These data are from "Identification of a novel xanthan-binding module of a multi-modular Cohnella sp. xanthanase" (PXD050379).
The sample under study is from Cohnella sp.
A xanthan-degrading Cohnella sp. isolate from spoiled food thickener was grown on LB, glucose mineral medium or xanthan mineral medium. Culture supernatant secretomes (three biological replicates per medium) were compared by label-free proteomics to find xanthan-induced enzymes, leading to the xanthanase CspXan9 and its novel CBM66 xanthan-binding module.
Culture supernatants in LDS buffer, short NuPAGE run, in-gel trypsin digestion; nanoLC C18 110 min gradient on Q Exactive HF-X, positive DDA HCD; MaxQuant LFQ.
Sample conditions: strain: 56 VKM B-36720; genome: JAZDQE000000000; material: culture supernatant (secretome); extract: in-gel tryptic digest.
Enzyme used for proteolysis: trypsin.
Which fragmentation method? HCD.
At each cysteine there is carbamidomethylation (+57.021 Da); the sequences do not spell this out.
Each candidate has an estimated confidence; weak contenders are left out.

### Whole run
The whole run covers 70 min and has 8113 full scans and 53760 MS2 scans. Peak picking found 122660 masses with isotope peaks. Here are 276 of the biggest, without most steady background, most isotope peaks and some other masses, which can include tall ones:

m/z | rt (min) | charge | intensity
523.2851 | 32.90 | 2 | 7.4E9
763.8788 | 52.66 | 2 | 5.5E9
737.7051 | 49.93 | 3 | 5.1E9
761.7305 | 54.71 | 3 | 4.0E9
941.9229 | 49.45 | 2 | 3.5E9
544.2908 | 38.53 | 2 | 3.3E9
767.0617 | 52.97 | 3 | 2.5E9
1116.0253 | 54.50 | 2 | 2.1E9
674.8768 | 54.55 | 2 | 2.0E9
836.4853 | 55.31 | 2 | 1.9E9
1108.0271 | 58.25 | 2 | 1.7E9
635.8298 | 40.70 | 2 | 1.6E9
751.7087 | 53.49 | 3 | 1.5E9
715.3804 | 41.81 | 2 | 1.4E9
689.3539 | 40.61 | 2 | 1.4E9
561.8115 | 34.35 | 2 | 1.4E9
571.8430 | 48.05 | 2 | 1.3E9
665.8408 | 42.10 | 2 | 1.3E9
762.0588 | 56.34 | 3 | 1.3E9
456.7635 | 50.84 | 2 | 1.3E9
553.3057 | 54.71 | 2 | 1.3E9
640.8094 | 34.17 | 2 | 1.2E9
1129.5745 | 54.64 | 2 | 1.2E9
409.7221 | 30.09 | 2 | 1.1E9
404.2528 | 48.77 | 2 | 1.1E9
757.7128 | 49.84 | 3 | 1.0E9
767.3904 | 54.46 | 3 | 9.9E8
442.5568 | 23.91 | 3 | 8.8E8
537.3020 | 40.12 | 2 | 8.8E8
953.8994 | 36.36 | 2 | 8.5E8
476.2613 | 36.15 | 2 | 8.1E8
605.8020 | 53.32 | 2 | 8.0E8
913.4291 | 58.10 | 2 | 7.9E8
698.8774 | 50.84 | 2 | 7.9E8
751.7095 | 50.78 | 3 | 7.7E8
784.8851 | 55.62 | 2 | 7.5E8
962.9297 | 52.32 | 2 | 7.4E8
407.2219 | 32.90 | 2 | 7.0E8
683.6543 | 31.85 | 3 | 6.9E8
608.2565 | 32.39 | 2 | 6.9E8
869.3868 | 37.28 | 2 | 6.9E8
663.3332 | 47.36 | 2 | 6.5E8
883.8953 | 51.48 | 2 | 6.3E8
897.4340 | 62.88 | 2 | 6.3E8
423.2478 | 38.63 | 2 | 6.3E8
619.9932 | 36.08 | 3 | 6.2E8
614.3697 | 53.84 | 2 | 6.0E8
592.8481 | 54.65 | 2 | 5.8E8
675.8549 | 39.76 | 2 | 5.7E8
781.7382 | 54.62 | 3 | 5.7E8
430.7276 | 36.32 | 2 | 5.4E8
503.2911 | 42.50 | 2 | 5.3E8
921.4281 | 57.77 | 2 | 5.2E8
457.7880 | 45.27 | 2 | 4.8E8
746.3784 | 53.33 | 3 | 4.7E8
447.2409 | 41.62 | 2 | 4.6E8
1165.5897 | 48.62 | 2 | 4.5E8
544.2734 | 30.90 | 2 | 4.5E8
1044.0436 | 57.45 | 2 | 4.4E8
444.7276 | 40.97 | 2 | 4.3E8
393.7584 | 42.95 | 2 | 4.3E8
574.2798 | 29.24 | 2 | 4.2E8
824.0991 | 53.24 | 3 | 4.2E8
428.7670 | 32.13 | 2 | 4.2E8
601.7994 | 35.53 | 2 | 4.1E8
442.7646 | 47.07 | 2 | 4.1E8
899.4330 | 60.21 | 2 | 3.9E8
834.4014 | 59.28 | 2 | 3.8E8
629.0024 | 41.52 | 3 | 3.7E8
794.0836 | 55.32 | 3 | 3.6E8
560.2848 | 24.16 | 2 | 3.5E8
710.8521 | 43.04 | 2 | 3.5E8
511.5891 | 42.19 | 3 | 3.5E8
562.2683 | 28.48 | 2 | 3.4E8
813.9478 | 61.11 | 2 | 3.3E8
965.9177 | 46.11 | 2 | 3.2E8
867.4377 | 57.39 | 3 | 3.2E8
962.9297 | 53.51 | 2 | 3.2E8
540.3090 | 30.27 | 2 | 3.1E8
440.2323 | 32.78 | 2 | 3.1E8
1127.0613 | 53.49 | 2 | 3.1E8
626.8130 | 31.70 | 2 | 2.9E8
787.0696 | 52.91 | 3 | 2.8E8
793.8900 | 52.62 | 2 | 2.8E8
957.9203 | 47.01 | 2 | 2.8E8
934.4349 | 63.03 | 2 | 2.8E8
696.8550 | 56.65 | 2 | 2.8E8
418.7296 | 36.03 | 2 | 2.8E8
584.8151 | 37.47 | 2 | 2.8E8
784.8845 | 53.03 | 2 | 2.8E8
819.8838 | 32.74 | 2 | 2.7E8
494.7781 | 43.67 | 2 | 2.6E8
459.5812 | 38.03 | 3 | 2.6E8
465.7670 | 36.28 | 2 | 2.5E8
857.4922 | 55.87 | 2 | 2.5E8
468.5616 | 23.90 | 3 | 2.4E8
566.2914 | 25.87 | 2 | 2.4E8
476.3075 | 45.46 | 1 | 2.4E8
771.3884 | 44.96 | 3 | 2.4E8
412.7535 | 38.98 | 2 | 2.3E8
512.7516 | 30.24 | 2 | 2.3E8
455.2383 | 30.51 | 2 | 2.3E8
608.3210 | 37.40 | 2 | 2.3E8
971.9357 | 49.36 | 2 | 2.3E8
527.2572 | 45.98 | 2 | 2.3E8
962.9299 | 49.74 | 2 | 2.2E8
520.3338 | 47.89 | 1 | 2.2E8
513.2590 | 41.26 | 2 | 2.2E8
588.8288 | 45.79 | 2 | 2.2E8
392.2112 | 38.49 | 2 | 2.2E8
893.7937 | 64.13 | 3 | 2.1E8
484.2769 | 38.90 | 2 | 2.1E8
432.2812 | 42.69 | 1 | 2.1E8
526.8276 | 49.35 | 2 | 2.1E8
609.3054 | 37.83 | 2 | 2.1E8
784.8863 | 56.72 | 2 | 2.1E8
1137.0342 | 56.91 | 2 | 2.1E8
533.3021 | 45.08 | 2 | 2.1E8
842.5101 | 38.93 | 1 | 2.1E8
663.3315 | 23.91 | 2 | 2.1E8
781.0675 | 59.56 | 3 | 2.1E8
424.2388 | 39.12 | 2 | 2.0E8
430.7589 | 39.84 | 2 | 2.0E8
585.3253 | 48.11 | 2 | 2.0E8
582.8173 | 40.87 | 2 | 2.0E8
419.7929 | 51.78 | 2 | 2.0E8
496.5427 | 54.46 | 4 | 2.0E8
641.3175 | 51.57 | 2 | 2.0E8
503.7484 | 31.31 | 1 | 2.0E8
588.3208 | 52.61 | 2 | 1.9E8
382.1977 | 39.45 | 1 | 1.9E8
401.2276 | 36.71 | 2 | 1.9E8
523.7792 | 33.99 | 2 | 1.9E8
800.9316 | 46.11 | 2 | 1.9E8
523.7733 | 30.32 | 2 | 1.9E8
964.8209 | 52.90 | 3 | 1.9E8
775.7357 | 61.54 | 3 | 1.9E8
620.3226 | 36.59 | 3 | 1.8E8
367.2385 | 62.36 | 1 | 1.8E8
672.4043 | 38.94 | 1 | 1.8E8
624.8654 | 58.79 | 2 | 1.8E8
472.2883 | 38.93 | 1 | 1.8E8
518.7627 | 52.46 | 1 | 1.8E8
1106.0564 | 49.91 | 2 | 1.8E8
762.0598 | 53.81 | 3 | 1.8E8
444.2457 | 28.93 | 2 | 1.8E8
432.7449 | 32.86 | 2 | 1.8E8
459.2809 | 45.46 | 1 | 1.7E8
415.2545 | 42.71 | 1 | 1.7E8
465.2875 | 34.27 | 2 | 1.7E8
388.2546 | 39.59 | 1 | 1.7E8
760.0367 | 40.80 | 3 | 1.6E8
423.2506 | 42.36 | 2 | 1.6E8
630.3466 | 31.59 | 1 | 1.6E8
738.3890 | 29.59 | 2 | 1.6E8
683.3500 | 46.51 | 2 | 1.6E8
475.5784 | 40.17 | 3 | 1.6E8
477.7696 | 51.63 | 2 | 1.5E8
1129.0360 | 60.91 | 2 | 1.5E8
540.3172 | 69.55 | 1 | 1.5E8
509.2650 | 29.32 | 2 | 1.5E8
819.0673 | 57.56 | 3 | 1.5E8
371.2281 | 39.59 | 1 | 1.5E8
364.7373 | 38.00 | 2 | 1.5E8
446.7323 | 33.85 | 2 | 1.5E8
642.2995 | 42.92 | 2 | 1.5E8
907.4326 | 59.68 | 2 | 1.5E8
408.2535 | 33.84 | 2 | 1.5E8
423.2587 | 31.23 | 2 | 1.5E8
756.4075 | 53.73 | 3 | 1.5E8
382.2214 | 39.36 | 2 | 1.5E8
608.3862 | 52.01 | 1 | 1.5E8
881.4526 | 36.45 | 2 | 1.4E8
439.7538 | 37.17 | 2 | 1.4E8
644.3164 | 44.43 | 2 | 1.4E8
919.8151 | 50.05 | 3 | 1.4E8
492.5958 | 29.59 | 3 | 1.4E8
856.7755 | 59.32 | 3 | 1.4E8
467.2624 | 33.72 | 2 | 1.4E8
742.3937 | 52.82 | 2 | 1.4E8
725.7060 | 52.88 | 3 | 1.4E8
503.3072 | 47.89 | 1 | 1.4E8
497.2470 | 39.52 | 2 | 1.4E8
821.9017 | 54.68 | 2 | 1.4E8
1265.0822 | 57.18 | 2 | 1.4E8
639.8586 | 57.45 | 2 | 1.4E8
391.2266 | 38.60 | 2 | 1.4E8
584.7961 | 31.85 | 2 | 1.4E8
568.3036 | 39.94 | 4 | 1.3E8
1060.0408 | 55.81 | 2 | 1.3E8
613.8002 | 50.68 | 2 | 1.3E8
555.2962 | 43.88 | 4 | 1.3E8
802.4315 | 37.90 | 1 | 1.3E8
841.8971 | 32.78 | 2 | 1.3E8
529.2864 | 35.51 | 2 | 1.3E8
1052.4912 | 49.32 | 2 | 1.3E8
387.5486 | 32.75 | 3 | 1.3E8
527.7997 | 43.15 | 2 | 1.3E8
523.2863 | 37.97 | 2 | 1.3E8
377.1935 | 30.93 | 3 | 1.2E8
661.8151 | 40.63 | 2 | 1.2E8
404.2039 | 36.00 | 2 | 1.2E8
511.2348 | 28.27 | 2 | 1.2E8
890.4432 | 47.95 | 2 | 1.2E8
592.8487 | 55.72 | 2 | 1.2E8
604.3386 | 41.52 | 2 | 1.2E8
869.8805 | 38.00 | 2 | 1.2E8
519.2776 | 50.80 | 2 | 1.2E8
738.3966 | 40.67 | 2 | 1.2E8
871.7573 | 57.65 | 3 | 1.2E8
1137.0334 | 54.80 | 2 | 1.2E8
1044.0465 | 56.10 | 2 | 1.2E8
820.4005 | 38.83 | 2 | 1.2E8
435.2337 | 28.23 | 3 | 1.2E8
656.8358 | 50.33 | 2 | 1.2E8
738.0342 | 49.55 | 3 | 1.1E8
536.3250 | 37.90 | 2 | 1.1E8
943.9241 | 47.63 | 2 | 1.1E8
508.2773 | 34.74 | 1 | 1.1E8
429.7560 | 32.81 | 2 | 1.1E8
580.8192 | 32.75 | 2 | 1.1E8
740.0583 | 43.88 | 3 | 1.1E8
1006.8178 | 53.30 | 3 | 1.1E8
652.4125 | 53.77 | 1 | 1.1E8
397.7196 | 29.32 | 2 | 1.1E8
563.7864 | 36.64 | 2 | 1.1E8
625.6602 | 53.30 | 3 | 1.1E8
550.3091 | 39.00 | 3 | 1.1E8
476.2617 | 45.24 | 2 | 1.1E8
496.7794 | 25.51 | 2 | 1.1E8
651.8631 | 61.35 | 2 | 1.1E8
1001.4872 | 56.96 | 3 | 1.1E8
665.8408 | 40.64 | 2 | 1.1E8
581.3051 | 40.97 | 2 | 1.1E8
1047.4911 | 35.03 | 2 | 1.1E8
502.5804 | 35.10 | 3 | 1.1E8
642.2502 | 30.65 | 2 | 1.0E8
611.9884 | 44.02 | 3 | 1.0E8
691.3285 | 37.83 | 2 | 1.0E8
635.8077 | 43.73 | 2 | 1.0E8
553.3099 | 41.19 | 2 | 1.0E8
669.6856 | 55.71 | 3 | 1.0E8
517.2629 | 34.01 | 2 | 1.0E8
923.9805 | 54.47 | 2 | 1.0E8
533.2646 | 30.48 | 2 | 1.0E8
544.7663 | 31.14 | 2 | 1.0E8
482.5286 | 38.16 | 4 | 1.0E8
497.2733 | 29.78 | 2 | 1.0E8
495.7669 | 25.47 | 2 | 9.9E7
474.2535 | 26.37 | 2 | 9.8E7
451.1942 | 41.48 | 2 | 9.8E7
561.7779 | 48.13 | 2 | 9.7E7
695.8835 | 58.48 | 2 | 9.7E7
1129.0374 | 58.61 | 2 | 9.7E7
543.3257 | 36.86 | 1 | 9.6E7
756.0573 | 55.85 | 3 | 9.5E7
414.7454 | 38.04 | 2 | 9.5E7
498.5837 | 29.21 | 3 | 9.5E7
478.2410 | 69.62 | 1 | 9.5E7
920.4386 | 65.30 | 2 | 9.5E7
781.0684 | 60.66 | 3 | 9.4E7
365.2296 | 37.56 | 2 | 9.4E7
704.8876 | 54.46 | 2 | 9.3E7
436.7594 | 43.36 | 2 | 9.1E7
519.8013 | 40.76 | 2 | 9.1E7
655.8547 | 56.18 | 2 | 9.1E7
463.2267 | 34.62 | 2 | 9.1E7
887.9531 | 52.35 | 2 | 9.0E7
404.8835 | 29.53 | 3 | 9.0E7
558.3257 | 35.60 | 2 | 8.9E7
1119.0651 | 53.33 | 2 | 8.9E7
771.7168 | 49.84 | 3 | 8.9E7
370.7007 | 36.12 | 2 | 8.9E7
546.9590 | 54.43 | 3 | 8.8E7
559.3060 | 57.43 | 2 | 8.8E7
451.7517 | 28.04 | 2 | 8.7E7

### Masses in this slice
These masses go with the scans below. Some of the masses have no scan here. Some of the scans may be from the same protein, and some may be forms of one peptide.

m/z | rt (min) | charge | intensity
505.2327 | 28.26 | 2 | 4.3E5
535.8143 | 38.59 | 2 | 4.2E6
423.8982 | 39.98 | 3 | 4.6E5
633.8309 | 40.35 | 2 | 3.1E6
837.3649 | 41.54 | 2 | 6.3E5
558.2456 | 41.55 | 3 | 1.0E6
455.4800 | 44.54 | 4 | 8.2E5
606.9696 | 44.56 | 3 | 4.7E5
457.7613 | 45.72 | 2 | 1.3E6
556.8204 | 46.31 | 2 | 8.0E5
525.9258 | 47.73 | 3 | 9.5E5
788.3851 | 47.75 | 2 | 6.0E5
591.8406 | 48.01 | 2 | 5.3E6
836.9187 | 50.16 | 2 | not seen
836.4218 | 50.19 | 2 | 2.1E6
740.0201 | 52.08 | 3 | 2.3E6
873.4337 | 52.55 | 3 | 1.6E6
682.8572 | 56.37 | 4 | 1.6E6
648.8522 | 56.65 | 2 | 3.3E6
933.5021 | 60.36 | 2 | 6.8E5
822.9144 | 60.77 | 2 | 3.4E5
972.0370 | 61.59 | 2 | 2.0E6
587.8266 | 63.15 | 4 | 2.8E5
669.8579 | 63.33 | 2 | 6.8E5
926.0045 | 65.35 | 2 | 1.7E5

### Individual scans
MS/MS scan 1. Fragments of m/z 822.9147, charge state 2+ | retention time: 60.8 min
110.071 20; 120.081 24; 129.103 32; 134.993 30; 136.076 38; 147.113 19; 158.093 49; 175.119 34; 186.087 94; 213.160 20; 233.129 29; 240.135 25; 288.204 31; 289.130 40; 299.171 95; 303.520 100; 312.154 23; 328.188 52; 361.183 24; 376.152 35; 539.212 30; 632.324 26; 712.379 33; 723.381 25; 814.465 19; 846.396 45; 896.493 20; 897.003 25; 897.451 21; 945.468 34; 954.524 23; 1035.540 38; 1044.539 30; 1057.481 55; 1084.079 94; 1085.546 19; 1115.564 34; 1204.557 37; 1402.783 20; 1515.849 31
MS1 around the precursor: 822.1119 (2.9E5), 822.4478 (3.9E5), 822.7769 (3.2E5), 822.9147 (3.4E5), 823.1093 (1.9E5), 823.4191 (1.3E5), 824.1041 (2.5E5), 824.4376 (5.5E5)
Assignment: ESIAQAVVGELADGER selected as M+1
Assignment confidence: 0.75
Runners-up: ESIAQ[Deamidated]AVVGELADGER [0.05]
From: ABC transporter ATP-binding protein (KB449_04690, A0ABT6TE46, Cohnella hashimotonis)
What each peak is under the best match: 158.093 is y1-NH3; 175.119 is y1; 312.154 is b3-H2O; 361.183 is y3; 846.396 is y8; 945.468 is y9; 1044.539 is y10; 1115.564 is y11

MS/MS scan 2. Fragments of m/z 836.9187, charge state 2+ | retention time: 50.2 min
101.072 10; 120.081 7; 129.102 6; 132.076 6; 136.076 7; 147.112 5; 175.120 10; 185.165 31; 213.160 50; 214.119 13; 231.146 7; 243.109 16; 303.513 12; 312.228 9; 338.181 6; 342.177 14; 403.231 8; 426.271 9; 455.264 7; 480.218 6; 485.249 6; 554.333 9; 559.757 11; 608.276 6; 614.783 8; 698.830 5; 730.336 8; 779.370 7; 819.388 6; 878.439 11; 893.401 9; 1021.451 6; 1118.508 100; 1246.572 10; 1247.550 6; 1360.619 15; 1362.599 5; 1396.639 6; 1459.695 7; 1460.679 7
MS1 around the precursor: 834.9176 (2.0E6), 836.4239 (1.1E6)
Assignment: IVVNQPQYNMFYR selected as M+1
Assignment confidence: 0.99
From: Aldo/keto reductase family protein (KB449_13680, A0ABT6THG2, Cohnella hashimotonis)
What each peak is: 101.072 is immonium Q; 120.081 is immonium F; 136.076 is immonium Y; 175.120 is y1; 185.165 is a2; 213.160 is b2; 214.119 is int(VN); 243.109 is int(NQ); 312.228 is b3; 338.181 is y2; 342.177 is int(VNQ); 426.271 is b4; 485.249 is y3; 554.333 is b5; 559.757 is y8++; 730.336 is y5; 893.401 is y6; 1021.451 is y7; 1118.508 is y8; 1246.572 is y9; 1360.619 is y10; 1459.695 is y11

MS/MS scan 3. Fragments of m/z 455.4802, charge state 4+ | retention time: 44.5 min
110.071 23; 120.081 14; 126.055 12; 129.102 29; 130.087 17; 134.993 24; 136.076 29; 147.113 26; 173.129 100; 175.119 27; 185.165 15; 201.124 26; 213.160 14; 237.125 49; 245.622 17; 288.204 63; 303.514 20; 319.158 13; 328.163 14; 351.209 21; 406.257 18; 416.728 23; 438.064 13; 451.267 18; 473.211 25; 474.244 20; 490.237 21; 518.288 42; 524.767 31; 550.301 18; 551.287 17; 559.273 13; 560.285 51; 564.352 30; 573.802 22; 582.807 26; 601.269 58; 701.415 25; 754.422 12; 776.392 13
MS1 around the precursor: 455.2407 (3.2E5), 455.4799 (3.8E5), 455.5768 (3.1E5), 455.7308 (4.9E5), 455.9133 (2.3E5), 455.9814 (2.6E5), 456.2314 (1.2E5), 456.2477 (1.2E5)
Assignment: SRNDQVATDMHLYLR
Assignment confidence: 0.99
From: Argininosuccinate lyase (argH, A0ABT6TUH2, Cohnella hashimotonis)
What each peak is: 110.071 is immonium H; 136.076 is immonium Y; 175.119 is y1; 288.204 is y2; 351.209 is y5++; 416.728 is y6++; 451.267 is y3; 473.211 is b4; 474.244 is y7++; 524.767 is y8++; 560.285 is y9++; 564.352 is y4; 601.269 is b5; 701.415 is y5

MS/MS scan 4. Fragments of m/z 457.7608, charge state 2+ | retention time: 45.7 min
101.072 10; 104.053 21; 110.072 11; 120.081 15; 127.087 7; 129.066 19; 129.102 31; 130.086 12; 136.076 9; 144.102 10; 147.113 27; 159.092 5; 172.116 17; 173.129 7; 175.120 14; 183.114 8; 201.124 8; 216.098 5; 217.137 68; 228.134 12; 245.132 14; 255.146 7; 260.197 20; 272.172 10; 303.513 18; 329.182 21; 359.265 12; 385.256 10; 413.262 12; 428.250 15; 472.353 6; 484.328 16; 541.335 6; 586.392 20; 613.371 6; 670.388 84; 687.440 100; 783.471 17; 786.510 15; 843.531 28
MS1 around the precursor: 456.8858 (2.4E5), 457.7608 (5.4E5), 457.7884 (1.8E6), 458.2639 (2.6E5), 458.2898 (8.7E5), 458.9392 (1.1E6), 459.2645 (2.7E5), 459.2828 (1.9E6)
Assignment: MLGEVLPR
Assignment confidence: 0.99
From: Aldo/keto reductase family protein (KB449_13680, A0ABT6THG2, Cohnella hashimotonis)
What each peak is: 104.053 is immonium M; 175.120 is y1; 217.137 is a2; 245.132 is b2; 255.146 is y2-NH3; 272.172 is y2; 385.256 is y3; 484.328 is y4; 613.371 is y5; 670.388 is y6; 783.471 is y7
Probable second peptide in the scan: QVTINLVK/2 at m/z 457.79, with 147.113 is y1; 228.134 is b2; 329.182 is b3; 359.265 is y3; 586.392 is y5; 687.440 is y6; 786.510 is y7

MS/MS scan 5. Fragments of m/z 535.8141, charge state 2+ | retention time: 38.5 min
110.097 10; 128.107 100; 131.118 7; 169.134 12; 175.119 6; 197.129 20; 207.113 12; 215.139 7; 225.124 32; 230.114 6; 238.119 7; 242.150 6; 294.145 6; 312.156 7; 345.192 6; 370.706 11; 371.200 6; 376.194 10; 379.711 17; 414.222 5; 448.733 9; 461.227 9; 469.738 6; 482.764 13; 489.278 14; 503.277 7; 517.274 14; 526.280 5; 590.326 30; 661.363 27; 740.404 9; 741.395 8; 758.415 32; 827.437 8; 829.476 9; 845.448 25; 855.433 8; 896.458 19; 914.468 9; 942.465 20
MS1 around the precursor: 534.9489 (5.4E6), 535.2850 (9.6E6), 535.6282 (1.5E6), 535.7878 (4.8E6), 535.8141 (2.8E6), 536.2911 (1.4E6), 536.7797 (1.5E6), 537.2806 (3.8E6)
Assignment: LQEALIGQAK
Assignment confidence: 0.60
From: Argininosuccinate lyase (argH, A0ABT6TUH2, Cohnella hashimotonis), if the peptide is right
What each peak is: 225.124 is b2-NH3; 242.150 is b2; 371.200 is b3; 829.476 is y8

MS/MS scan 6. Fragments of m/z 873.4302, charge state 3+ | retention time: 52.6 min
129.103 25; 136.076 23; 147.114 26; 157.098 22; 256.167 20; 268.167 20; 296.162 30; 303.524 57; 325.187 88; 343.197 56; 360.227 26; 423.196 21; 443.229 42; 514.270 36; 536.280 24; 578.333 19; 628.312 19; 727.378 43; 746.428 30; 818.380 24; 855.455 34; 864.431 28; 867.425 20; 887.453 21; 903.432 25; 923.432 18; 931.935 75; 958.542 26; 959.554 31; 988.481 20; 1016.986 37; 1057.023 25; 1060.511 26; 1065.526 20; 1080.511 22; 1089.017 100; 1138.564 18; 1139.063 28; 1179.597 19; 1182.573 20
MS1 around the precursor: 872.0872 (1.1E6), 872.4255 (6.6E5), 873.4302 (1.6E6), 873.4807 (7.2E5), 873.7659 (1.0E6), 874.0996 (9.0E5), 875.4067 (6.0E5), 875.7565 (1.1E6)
Assignment: VGVSVGSGIGGLGTW[Dioxidation]EDQHTILM[Oxidation]EK
Assignment confidence: 0.65
From: 3-oxoacyl-[acyl-carrier-protein] synthase 2 (fabF, A0ABT6THJ4, Cohnella hashimotonis), if the peptide is right
What each peak is: 129.103 is a2; 147.114 is y1; 157.098 is b2; 256.167 is b3; 325.187 is y5++; 343.197 is b4; 423.196 is y3; 536.280 is y4; 818.380 is y13++; 867.425 is parent-H2O+++; 887.453 is y7; 903.432 is y15++; 923.432 is y16-NH3++; 931.935 is y16++; 988.481 is y17++; 1016.986 is y18++; 1057.023 is y20-CH4SO++; 1060.511 is y19++; 1080.511 is y20-NH3++; 1089.017 is y20++; 1138.564 is y21++; 1139.063 is y21++ isotope

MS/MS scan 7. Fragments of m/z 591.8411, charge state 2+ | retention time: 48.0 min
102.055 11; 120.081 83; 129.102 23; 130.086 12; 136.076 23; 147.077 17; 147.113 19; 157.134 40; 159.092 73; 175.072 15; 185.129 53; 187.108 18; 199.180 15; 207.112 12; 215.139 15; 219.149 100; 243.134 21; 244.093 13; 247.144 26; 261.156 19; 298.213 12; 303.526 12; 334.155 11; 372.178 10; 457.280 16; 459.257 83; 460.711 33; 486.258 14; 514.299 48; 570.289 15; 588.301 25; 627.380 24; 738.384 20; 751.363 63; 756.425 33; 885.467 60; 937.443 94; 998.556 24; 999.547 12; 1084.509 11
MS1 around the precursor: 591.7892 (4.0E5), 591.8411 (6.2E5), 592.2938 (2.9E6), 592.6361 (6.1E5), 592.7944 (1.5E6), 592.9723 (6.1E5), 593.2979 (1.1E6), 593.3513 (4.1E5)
Assignment: ALIEEIGPVGGK
Assignment confidence: 0.99
From: Argininosuccinate lyase (argH, A0ABT6TUH2, Cohnella hashimotonis)
What each peak is: 102.055 is immonium E; 129.102 is y1-H2O; 130.086 is y1-NH3; 147.113 is y1; 157.134 is a2; 185.129 is b2; 187.108 is y2-NH3; 261.156 is y3; 298.213 is b3; 372.178 is int(IEE); 457.280 is y5; 514.299 is y6; 627.380 is y7; 756.425 is y8; 885.467 is y9; 998.556 is y10

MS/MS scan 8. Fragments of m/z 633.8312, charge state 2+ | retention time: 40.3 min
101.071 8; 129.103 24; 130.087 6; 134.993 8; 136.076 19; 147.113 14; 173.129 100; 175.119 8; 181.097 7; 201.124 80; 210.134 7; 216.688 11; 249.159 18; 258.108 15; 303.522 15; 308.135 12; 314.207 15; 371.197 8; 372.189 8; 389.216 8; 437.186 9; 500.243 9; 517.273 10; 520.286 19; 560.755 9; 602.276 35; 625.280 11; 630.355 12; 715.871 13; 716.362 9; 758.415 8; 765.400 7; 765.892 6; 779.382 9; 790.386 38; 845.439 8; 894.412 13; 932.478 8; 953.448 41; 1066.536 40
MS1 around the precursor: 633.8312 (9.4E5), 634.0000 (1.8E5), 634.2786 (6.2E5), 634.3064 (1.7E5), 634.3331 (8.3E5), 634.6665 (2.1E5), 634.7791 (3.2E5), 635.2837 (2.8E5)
Assignment: TVLYCIQQNK
Assignment confidence: 0.99
From: Argininosuccinate lyase (argH, A0ABT6TUH2, Cohnella hashimotonis)
What each peak is: 101.071 is immonium Q; 129.103 is y1-H2O; 130.087 is y1-NH3; 136.076 is immonium Y; 147.113 is y1; 173.129 is a2; 201.124 is b2; 314.207 is b3; 372.189 is y3-NH3; 389.216 is y3; 437.186 is int(LYC); 500.243 is y4-NH3; 517.273 is y4; 630.355 is y5; 790.386 is y6; 953.448 is y7; 1066.536 is y8

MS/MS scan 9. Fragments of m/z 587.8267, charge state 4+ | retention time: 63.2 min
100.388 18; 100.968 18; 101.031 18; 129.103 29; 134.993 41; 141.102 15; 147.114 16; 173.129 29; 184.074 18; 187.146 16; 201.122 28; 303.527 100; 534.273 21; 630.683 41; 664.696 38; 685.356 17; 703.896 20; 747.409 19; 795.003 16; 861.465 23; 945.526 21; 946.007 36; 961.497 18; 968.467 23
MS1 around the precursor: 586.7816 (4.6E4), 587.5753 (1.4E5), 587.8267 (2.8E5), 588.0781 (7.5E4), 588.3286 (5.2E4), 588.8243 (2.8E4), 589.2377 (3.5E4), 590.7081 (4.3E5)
Assignment: ISGVTPADLSILLVHLEHYNR selected as M+1
Assignment confidence: 0.90
From: tRNA uridine 5-carboxymethylaminomethyl modification enzyme MnmG (mnmG, A0ABT6TRQ7, Cohnella hashimotonis)
What each peak is: 173.129 is a2; 201.122 is b2; 534.273 is y8++; 630.683 is y16+++; 703.896 is y11++; 747.409 is y12++; 861.465 is y14++; 945.526 is y16++; 968.467 is y7

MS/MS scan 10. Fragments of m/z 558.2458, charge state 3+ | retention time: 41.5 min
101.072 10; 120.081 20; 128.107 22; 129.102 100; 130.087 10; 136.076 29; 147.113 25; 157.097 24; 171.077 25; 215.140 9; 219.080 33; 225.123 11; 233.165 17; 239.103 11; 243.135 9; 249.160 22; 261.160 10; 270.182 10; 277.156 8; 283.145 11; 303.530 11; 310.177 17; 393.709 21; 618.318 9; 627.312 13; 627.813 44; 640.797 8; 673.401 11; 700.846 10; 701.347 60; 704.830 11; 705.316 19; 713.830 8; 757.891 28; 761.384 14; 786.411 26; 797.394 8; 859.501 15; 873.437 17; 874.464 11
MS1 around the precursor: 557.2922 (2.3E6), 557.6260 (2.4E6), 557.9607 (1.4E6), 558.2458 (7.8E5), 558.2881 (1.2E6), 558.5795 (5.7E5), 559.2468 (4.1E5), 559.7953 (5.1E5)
Assignment: DMQEDKEGMFDTVK
Assignment confidence: 0.60
From: Argininosuccinate lyase (argH, A0ABT6TUH2, Cohnella hashimotonis), if the peptide is right
What each peak is: 101.072 is immonium Q; 120.081 is immonium F; 129.102 is y1-H2O; 130.087 is y1-NH3; 147.113 is y1; 219.080 is a2; 640.797 is y11-H2O++; 704.830 is y12-H2O++; 705.316 is y12-NH3++; 713.830 is y12++; 797.394 is y7

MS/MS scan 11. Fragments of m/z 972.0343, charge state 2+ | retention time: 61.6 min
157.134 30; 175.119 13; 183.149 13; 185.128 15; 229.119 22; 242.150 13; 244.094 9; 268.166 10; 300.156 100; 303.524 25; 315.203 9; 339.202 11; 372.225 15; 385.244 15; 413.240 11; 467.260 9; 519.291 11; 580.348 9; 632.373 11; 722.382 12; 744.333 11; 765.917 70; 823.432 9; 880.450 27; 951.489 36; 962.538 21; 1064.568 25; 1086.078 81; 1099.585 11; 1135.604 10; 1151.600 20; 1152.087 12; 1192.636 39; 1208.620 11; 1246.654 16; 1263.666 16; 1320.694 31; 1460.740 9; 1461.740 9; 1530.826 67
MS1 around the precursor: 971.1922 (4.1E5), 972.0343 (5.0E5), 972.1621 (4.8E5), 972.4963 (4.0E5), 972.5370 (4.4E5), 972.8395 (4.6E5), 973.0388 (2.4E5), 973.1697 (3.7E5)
Assignment: IDALPLGAGALAGTTFAIDR
Assignment confidence: 0.99
From: Argininosuccinate lyase (argH, A0ABT6TUH2, Cohnella hashimotonis)
What each peak is: 157.134 is int(AL-CO); 175.119 is y1; 185.128 is int(AL); 229.119 is b2; 242.150 is int(LGA); 268.166 is int(PLG); 300.156 is b3; 339.202 is int(PLGA); 385.244 is a4; 413.240 is b4; 467.260 is int(PLGAGA); 722.382 is y6; 765.917 is y16++; 823.432 is y7; 880.450 is y8; 951.489 is y9; 1064.568 is y10; 1135.604 is y11; 1192.636 is y12; 1246.654 is y13-NH3; 1263.666 is y13; 1320.694 is y14; 1530.826 is y16

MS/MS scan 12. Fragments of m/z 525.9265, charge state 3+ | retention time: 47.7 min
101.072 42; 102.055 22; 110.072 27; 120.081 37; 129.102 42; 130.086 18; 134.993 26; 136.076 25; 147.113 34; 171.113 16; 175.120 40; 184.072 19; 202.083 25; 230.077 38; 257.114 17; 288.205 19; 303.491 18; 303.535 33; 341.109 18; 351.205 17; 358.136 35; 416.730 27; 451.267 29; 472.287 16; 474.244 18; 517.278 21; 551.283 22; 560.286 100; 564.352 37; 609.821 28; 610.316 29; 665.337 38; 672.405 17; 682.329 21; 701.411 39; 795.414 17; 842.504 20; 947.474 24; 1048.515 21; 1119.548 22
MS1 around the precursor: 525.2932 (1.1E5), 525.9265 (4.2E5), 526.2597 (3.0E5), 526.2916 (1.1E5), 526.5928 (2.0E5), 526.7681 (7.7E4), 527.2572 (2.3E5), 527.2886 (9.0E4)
Relative to scan 3, this peptide measures about 243.13 Da lighter. Shared peaks include scan 3's y2, y3, y4, y5, y5++, y6++, y7++ and y9++. Moved by the same mass: scan 3's b4 to 230.077 (b2 here), b5 to 358.136 (b3 here).
Assignment: NDQVATDMHLYLR
Assignment confidence: 0.99
From: Argininosuccinate lyase (argH, A0ABT6TUH2, Cohnella hashimotonis)
What each peak is: 101.072 is immonium Q; 110.072 is immonium H; 136.076 is immonium Y; 171.113 is int(VA); 175.120 is y1; 202.083 is a2; 230.077 is b2; 288.205 is y2; 341.109 is b3-NH3; 351.205 is y5++; 358.136 is b3; 416.730 is y6++; 451.267 is y3; 474.244 is y7++; 551.283 is y9-H2O++; 560.286 is y9++; 564.352 is y4; 609.821 is y10++; 610.316 is y10++ isotope; 665.337 is y11-NH3++; 701.411 is y5; 947.474 is y7; 1048.515 is y8; 1119.548 is y9

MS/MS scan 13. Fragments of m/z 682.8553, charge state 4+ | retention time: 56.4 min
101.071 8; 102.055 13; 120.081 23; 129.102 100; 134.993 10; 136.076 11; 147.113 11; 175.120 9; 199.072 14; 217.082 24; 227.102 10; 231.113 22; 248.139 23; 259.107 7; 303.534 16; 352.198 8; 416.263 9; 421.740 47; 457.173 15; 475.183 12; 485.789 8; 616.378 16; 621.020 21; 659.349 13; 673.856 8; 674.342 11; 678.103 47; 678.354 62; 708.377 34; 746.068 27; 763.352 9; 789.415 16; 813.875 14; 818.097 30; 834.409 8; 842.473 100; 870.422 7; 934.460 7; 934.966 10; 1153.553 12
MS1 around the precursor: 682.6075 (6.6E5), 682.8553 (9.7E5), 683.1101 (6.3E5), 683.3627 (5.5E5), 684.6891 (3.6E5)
Assignment: QFSELFDDRIYETLKPETVVAAR selected as M+1
Assignment confidence: 0.75
Runners-up: Q[Deamidated]FSELFDDRIYETLKPETVVAAR [0.15]
From: Argininosuccinate lyase (argH, A0ABT6TUH2, Cohnella hashimotonis)
What each peak is under the best match: 101.071 is a1; 102.055 is immonium E; 120.081 is immonium F; 136.076 is immonium Y; 175.120 is y1; 199.072 is int(SE-H2O); 217.082 is int(SE); 227.102 is int(PE); 248.139 is a2; 259.107 is b2-NH3; 416.263 is y4; 421.740 is y8++; 475.183 is b4-NH3; 485.789 is y9++; 616.378 is y6; 659.349 is y17+++; 678.103 is parent-H2O++++; 678.354 is parent-NH3++++; 708.377 is y18+++; 746.068 is y19+++; 763.352 is b12-H2O++; 813.875 is b13-H2O++; 818.097 is y21+++; 842.473 is y8; 870.422 is b14-H2O++; 934.460 is b15-H2O++; 934.966 is b15-NH3++

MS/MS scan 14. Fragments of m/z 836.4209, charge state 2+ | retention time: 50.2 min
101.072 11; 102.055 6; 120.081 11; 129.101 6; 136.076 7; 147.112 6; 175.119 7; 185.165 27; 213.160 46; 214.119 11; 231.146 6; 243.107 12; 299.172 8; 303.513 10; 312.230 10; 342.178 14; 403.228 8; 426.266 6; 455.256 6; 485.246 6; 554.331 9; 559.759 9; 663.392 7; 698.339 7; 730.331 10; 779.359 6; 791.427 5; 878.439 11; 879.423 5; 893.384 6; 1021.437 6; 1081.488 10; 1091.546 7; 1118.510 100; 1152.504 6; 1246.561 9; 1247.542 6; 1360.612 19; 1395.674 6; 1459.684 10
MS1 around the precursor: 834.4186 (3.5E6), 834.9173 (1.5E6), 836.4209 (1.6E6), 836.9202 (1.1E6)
Assignment: IVVNQPQYNMFYR
Assignment confidence: 0.99
From: Aldo/keto reductase family protein (KB449_13680, A0ABT6THG2, Cohnella hashimotonis)
What each peak is: 101.072 is immonium Q; 120.081 is immonium F; 136.076 is immonium Y; 175.119 is y1; 185.165 is a2; 213.160 is b2; 214.119 is int(VN); 243.107 is int(NQ); 312.230 is b3; 342.178 is int(VNQ); 426.266 is b4; 485.246 is y3; 554.331 is b5; 559.759 is y8++; 730.331 is y5; 893.384 is y6; 1021.437 is y7; 1118.510 is y8; 1246.561 is y9; 1360.612 is y10; 1459.684 is y11

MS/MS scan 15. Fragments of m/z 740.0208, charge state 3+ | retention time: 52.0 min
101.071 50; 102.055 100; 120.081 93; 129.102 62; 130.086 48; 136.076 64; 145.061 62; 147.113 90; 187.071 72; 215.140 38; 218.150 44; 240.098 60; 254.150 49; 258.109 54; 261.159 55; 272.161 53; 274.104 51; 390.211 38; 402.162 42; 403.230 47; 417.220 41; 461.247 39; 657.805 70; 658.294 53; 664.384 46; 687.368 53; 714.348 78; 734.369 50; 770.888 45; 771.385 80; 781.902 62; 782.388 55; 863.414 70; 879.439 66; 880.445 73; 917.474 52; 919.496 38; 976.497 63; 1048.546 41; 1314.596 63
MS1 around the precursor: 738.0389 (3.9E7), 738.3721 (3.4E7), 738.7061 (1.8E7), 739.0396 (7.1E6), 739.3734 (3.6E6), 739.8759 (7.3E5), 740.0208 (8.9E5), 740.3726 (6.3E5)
Assignment: SGEQQFLIADEDIHMNIEK selected as M+1
Assignment confidence: 0.80
Runners-up: SGEQQ[Deamidated]FLIADEDIHMNIEK [0.05]
From: Argininosuccinate lyase (argH, A0ABT6TUH2, Cohnella hashimotonis)
What each peak is under the best match: 101.071 is immonium Q; 102.055 is immonium E; 120.081 is immonium F; 129.102 is y1-H2O; 130.086 is y1-NH3; 145.061 is b2; 147.113 is y1; 274.104 is b3; 402.162 is b4; 657.805 is y11++; 714.348 is y12++; 770.888 is y13++; 771.385 is y6; 1314.596 is y11

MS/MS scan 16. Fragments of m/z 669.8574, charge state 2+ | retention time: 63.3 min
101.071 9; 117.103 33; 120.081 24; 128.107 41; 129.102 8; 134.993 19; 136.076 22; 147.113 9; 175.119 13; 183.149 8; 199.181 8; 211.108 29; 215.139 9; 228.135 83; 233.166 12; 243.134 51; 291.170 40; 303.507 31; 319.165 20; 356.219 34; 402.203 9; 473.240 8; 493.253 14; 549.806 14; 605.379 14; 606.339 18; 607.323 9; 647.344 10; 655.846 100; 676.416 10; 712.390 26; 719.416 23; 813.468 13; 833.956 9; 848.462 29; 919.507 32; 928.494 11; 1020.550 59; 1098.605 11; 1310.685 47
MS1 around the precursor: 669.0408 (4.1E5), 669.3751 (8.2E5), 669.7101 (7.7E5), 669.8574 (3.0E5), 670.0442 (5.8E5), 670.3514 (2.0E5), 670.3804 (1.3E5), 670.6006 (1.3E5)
Assignment: [Acetyl]-LYTAELLNFGR
Assignment confidence: 0.75
From: Argininosuccinate lyase (argH, A0ABT6TUH2, Cohnella hashimotonis), if the peptide is right
What each peak is: 120.081 is immonium F; 128.107 is a1; 136.076 is immonium Y; 175.119 is y1; 291.170 is a2; 319.165 is b2; 356.219 is int(ELL); 402.203 is b3-H2O; 473.240 is b4-H2O; 493.253 is y4; 606.339 is y5; 719.416 is y6; 848.462 is y7; 919.507 is y8; 1020.550 is y9

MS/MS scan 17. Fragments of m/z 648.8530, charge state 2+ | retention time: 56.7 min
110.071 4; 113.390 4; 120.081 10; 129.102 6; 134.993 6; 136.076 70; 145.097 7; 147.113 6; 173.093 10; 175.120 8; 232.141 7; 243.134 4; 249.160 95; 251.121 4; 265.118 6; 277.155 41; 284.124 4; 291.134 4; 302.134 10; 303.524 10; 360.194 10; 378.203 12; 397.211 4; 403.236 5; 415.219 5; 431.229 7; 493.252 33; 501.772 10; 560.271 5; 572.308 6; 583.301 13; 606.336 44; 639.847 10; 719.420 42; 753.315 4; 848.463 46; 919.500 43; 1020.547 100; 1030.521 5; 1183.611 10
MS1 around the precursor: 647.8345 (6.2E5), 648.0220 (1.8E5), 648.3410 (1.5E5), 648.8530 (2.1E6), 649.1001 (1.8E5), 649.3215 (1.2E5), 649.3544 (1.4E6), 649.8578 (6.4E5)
Assignment: LYTAELLNFGR
Assignment confidence: 0.99
From: Argininosuccinate lyase (argH, A0ABT6TUH2, Cohnella hashimotonis)
What each peak is: 120.081 is immonium F; 136.076 is immonium Y; 145.097 is int(TA-CO); 173.093 is int(TA); 175.120 is y1; 232.141 is y2; 243.134 is int(EL); 249.160 is a2; 265.118 is int(YT); 277.155 is b2; 284.124 is int(TAE-H2O); 302.134 is int(TAE); 360.194 is b3-H2O; 378.203 is b3; 415.219 is int(TAEL); 431.229 is b4-H2O; 493.252 is y4; 501.772 is y9-H2O++; 560.271 is b5-H2O; 583.301 is y10-H2O++; 606.336 is y5; 639.847 is parent-H2O++; 719.420 is y6; 848.463 is y7; 919.500 is y8; 1020.547 is y9; 1183.611 is y10

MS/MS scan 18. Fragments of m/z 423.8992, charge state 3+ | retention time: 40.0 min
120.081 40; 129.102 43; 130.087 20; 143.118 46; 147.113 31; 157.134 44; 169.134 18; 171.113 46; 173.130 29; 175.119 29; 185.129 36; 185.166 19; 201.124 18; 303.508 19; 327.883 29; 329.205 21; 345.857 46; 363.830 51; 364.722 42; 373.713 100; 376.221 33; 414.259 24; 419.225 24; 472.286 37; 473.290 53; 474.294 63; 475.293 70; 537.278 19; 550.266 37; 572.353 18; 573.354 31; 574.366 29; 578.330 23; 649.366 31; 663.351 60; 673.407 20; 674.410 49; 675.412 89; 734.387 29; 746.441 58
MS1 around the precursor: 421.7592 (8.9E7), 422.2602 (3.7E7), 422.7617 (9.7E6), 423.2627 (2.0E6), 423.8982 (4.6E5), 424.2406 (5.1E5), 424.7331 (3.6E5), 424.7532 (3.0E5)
Assignment: HESVASALVGATK
Assignment confidence: 0.90
From: Aldo/keto reductase family protein (KB449_13680, A0ABT6THG2, Cohnella hashimotonis)
What each peak is: 129.102 is y1-H2O; 130.087 is y1-NH3; 147.113 is y1; 364.722 is y8-H2O++; 376.221 is y4; 475.293 is y5; 746.441 is y8

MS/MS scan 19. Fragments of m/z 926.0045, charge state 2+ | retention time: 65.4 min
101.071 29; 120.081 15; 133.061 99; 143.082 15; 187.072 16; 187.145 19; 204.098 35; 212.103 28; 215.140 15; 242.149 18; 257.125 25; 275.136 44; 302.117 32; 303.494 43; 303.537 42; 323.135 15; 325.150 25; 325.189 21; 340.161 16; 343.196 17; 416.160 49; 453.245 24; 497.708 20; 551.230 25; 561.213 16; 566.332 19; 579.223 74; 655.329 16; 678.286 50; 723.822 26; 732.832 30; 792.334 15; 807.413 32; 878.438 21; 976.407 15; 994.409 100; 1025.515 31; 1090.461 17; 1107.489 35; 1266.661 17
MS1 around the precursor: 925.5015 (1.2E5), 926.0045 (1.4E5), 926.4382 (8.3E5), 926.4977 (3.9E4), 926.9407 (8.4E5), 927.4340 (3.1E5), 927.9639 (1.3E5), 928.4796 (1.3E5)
Assignment: TLQGALQLFAPMIATM[Oxidation]K selected as M+1
Assignment confidence: 0.45
Runners-up: TLQGALQLFAPM[Oxidation]IATMK selected as M+1 [0.40]
From: Argininosuccinate lyase (argH, A0ABT6TUH2, Cohnella hashimotonis)
What each peak is under the best match: 101.071 is immonium Q; 120.081 is immonium F; 187.145 is a2; 215.140 is b2; 325.189 is b3-H2O; 343.196 is b3; 453.245 is b5-H2O; 566.332 is b6-H2O; 807.413 is y7; 878.438 is y8; 1025.515 is y9; 1266.661 is y11

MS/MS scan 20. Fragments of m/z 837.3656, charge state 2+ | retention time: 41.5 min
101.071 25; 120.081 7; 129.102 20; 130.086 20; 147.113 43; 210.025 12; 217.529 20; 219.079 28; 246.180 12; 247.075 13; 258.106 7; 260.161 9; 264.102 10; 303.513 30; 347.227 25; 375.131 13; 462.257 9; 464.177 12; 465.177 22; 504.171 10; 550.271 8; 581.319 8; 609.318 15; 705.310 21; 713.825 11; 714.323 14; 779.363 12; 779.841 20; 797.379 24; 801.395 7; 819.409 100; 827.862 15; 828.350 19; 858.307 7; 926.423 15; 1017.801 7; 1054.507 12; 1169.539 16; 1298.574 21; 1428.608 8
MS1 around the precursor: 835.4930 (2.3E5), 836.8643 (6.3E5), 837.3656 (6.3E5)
Assignment: DMQEDKEGMFDTVK selected as M+1
Assignment confidence: 0.99
From: Argininosuccinate lyase (argH, A0ABT6TUH2, Cohnella hashimotonis)
What each peak is: 101.071 is immonium Q; 120.081 is immonium F; 129.102 is y1-H2O; 130.086 is y1-NH3; 147.113 is y1; 219.079 is a2; 246.180 is y2; 247.075 is b2; 258.106 is int(QE); 347.227 is y3; 375.131 is b3; 462.257 is y4; 465.177 is int(EGMF); 504.171 is b4; 609.318 is y5; 705.310 is y12-NH3++; 713.825 is y12++; 714.323 is y12++ isotope; 779.363 is y7-H2O; 797.379 is y7; 827.862 is parent-H2O++; 828.350 is parent-NH3++; 858.307 is b7-H2O; 926.423 is y8; 1054.507 is y9; 1169.539 is y10; 1298.574 is y11

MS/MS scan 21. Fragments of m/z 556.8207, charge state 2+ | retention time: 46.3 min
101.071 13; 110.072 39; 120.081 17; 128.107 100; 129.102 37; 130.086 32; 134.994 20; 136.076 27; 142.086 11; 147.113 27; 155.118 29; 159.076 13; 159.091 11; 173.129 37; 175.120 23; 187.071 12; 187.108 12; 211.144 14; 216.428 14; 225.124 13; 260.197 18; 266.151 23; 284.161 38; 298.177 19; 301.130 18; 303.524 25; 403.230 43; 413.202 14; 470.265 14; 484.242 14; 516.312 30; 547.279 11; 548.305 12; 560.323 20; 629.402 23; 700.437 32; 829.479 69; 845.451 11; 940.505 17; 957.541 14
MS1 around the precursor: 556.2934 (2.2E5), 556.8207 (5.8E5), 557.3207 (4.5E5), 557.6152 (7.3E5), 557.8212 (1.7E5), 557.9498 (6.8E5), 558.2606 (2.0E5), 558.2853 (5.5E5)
Assignment: [Acetyl]-LQEALIGQAK
Assignment confidence: 0.90
From: Argininosuccinate lyase (argH, A0ABT6TUH2, Cohnella hashimotonis)
What each peak is: 101.071 is immonium Q; 128.107 is a1; 129.102 is y1-H2O; 130.086 is y1-NH3; 147.113 is y1; 266.151 is b2-H2O; 284.161 is b2; 403.230 is y4; 413.202 is b3; 470.265 is y9-H2O++; 484.242 is b4; 516.312 is y5; 548.305 is parent-NH3++; 629.402 is y6; 700.437 is y7; 829.479 is y8; 940.505 is y9-NH3; 957.541 is y9

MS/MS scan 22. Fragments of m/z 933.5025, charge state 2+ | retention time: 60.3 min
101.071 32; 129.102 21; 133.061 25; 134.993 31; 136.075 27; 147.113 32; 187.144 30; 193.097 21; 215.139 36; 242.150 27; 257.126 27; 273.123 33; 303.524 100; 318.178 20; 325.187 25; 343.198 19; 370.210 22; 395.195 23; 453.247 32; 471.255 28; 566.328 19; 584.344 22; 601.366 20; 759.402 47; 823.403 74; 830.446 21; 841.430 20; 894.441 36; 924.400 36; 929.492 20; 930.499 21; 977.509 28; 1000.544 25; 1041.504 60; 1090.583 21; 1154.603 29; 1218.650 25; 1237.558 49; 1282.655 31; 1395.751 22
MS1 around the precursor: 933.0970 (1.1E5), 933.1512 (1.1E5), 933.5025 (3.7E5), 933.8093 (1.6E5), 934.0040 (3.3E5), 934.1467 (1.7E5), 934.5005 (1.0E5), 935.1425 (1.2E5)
Assignment: TLQGALQLFAPM[Oxidation]IATM[Oxidation]K
Assignment confidence: 0.99
From: Argininosuccinate lyase (argH, A0ABT6TUH2, Cohnella hashimotonis)
What each peak is: 101.071 is immonium Q; 129.102 is y1-H2O; 147.113 is y1; 187.144 is a2; 215.139 is b2; 242.150 is int(LQ); 257.126 is int(QGA); 325.187 is b3-H2O; 343.198 is b3; 370.210 is int(LQGA); 395.195 is y3; 453.247 is b5-H2O; 471.255 is b5; 566.328 is b6-H2O; 584.344 is b6; 759.402 is y7-CH4SO; 823.403 is y7; 830.446 is y8-CH4SO; 894.441 is y8; 977.509 is y9-CH4SO; 1041.504 is y9; 1154.603 is y10; 1218.650 is y11-CH4SO; 1282.655 is y11; 1395.751 is y12

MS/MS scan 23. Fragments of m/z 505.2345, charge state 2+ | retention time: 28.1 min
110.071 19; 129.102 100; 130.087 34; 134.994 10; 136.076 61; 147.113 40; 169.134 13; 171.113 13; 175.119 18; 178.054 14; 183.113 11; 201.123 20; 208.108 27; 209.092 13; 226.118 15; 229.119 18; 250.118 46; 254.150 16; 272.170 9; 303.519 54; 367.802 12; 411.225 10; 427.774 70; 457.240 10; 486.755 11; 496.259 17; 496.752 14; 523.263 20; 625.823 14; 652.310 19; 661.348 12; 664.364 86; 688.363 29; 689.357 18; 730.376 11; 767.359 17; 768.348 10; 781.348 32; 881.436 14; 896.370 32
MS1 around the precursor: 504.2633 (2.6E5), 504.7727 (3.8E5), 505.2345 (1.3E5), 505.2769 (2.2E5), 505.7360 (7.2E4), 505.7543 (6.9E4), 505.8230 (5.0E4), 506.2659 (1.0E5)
Assignment: LDEEAYNR
Assignment confidence: 0.99
From: Ribonuclease R (rnr, A0ABT6TPK6, Cohnella hashimotonis)
What each peak is: 136.076 is immonium Y; 175.119 is y1; 201.123 is a2; 229.119 is b2; 523.263 is y4; 652.310 is y5; 781.348 is y6; 896.370 is y7

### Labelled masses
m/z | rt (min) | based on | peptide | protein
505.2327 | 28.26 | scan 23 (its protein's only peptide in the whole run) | LDEEAYNR | rnr (rests on one peptide)
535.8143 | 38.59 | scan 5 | LQEALIGQAK (uncertain) | argH, if the peptide is right
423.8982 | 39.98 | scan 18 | HESVASALVGATK | Aldo/keto reductase family protein (A0ABT6THG2)
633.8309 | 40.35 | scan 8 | TVLYCIQQNK | argH
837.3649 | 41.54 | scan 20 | DMQEDKEGMFDTVK selected as M+1 | argH
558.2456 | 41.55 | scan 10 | DMQEDKEGMFDTVK (uncertain) | argH, if the peptide is right
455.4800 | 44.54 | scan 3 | SRNDQVATDMHLYLR | argH
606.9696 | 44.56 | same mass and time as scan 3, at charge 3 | SRNDQVATDMHLYLR | argH
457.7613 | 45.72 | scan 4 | MLGEVLPR | Aldo/keto reductase family protein (A0ABT6THG2)
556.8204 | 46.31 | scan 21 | [Acetyl]-LQEALIGQAK | argH
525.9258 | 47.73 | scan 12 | NDQVATDMHLYLR | argH
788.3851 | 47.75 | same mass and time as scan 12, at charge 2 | NDQVATDMHLYLR | argH
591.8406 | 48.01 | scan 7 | ALIEEIGPVGGK | argH
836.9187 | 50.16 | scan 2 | IVVNQPQYNMFYR selected as M+1 | Aldo/keto reductase family protein (A0ABT6THG2)
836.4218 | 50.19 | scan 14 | IVVNQPQYNMFYR | Aldo/keto reductase family protein (A0ABT6THG2)
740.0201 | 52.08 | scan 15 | SGEQQFLIADEDIHMNIEK selected as M+1 (uncertain) | argH
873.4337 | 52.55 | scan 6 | VGVSVGSGIGGLGTW[Dioxidation]EDQHTILM[Oxidation]EK (uncertain) | fabF, if the peptide is right
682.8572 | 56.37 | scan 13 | QFSELFDDRIYETLKPETVVAAR selected as M+1 (uncertain) | argH
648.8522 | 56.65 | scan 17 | LYTAELLNFGR | argH
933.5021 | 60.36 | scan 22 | TLQGALQLFAPM[Oxidation]IATM[Oxidation]K | argH
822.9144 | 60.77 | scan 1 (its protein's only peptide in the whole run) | ESIAQAVVGELADGER selected as M+1 (uncertain) | ABC transporter ATP-binding protein (A0ABT6TE46) (rests on one peptide)
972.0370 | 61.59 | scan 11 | IDALPLGAGALAGTTFAIDR | argH
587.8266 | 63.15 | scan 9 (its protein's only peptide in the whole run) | ISGVTPADLSILLVHLEHYNR selected as M+1 | mnmG (rests on one peptide)
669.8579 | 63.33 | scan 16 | [Acetyl]-LYTAELLNFGR (uncertain) | argH, if the peptide is right
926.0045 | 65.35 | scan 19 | TLQGALQLFAPMIATM[Oxidation]K selected as M+1 (site uncertain) | argH

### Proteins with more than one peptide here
- Scans 2, 4, 14 and 18: 3 peptides of Aldo/keto reductase family protein (KB449_13680, A0ABT6THG2, Cohnella hashimotonis). These scans cover residues 62-69, 173-185 and 275-287 of its 315 residues.
- Scans 3, 7, 8, 11, 12, 13, 15, 17, 19, 20, 21 and 22: 11 peptides of Argininosuccinate lyase (argH, A0ABT6TUH2, Cohnella hashimotonis). These scans cover residues 72-102, 108-122, 135-144, 190-220, 320-350, 391-400 and 412-434 of its 471 residues. Scans 5, 10 and 16 may belong here too.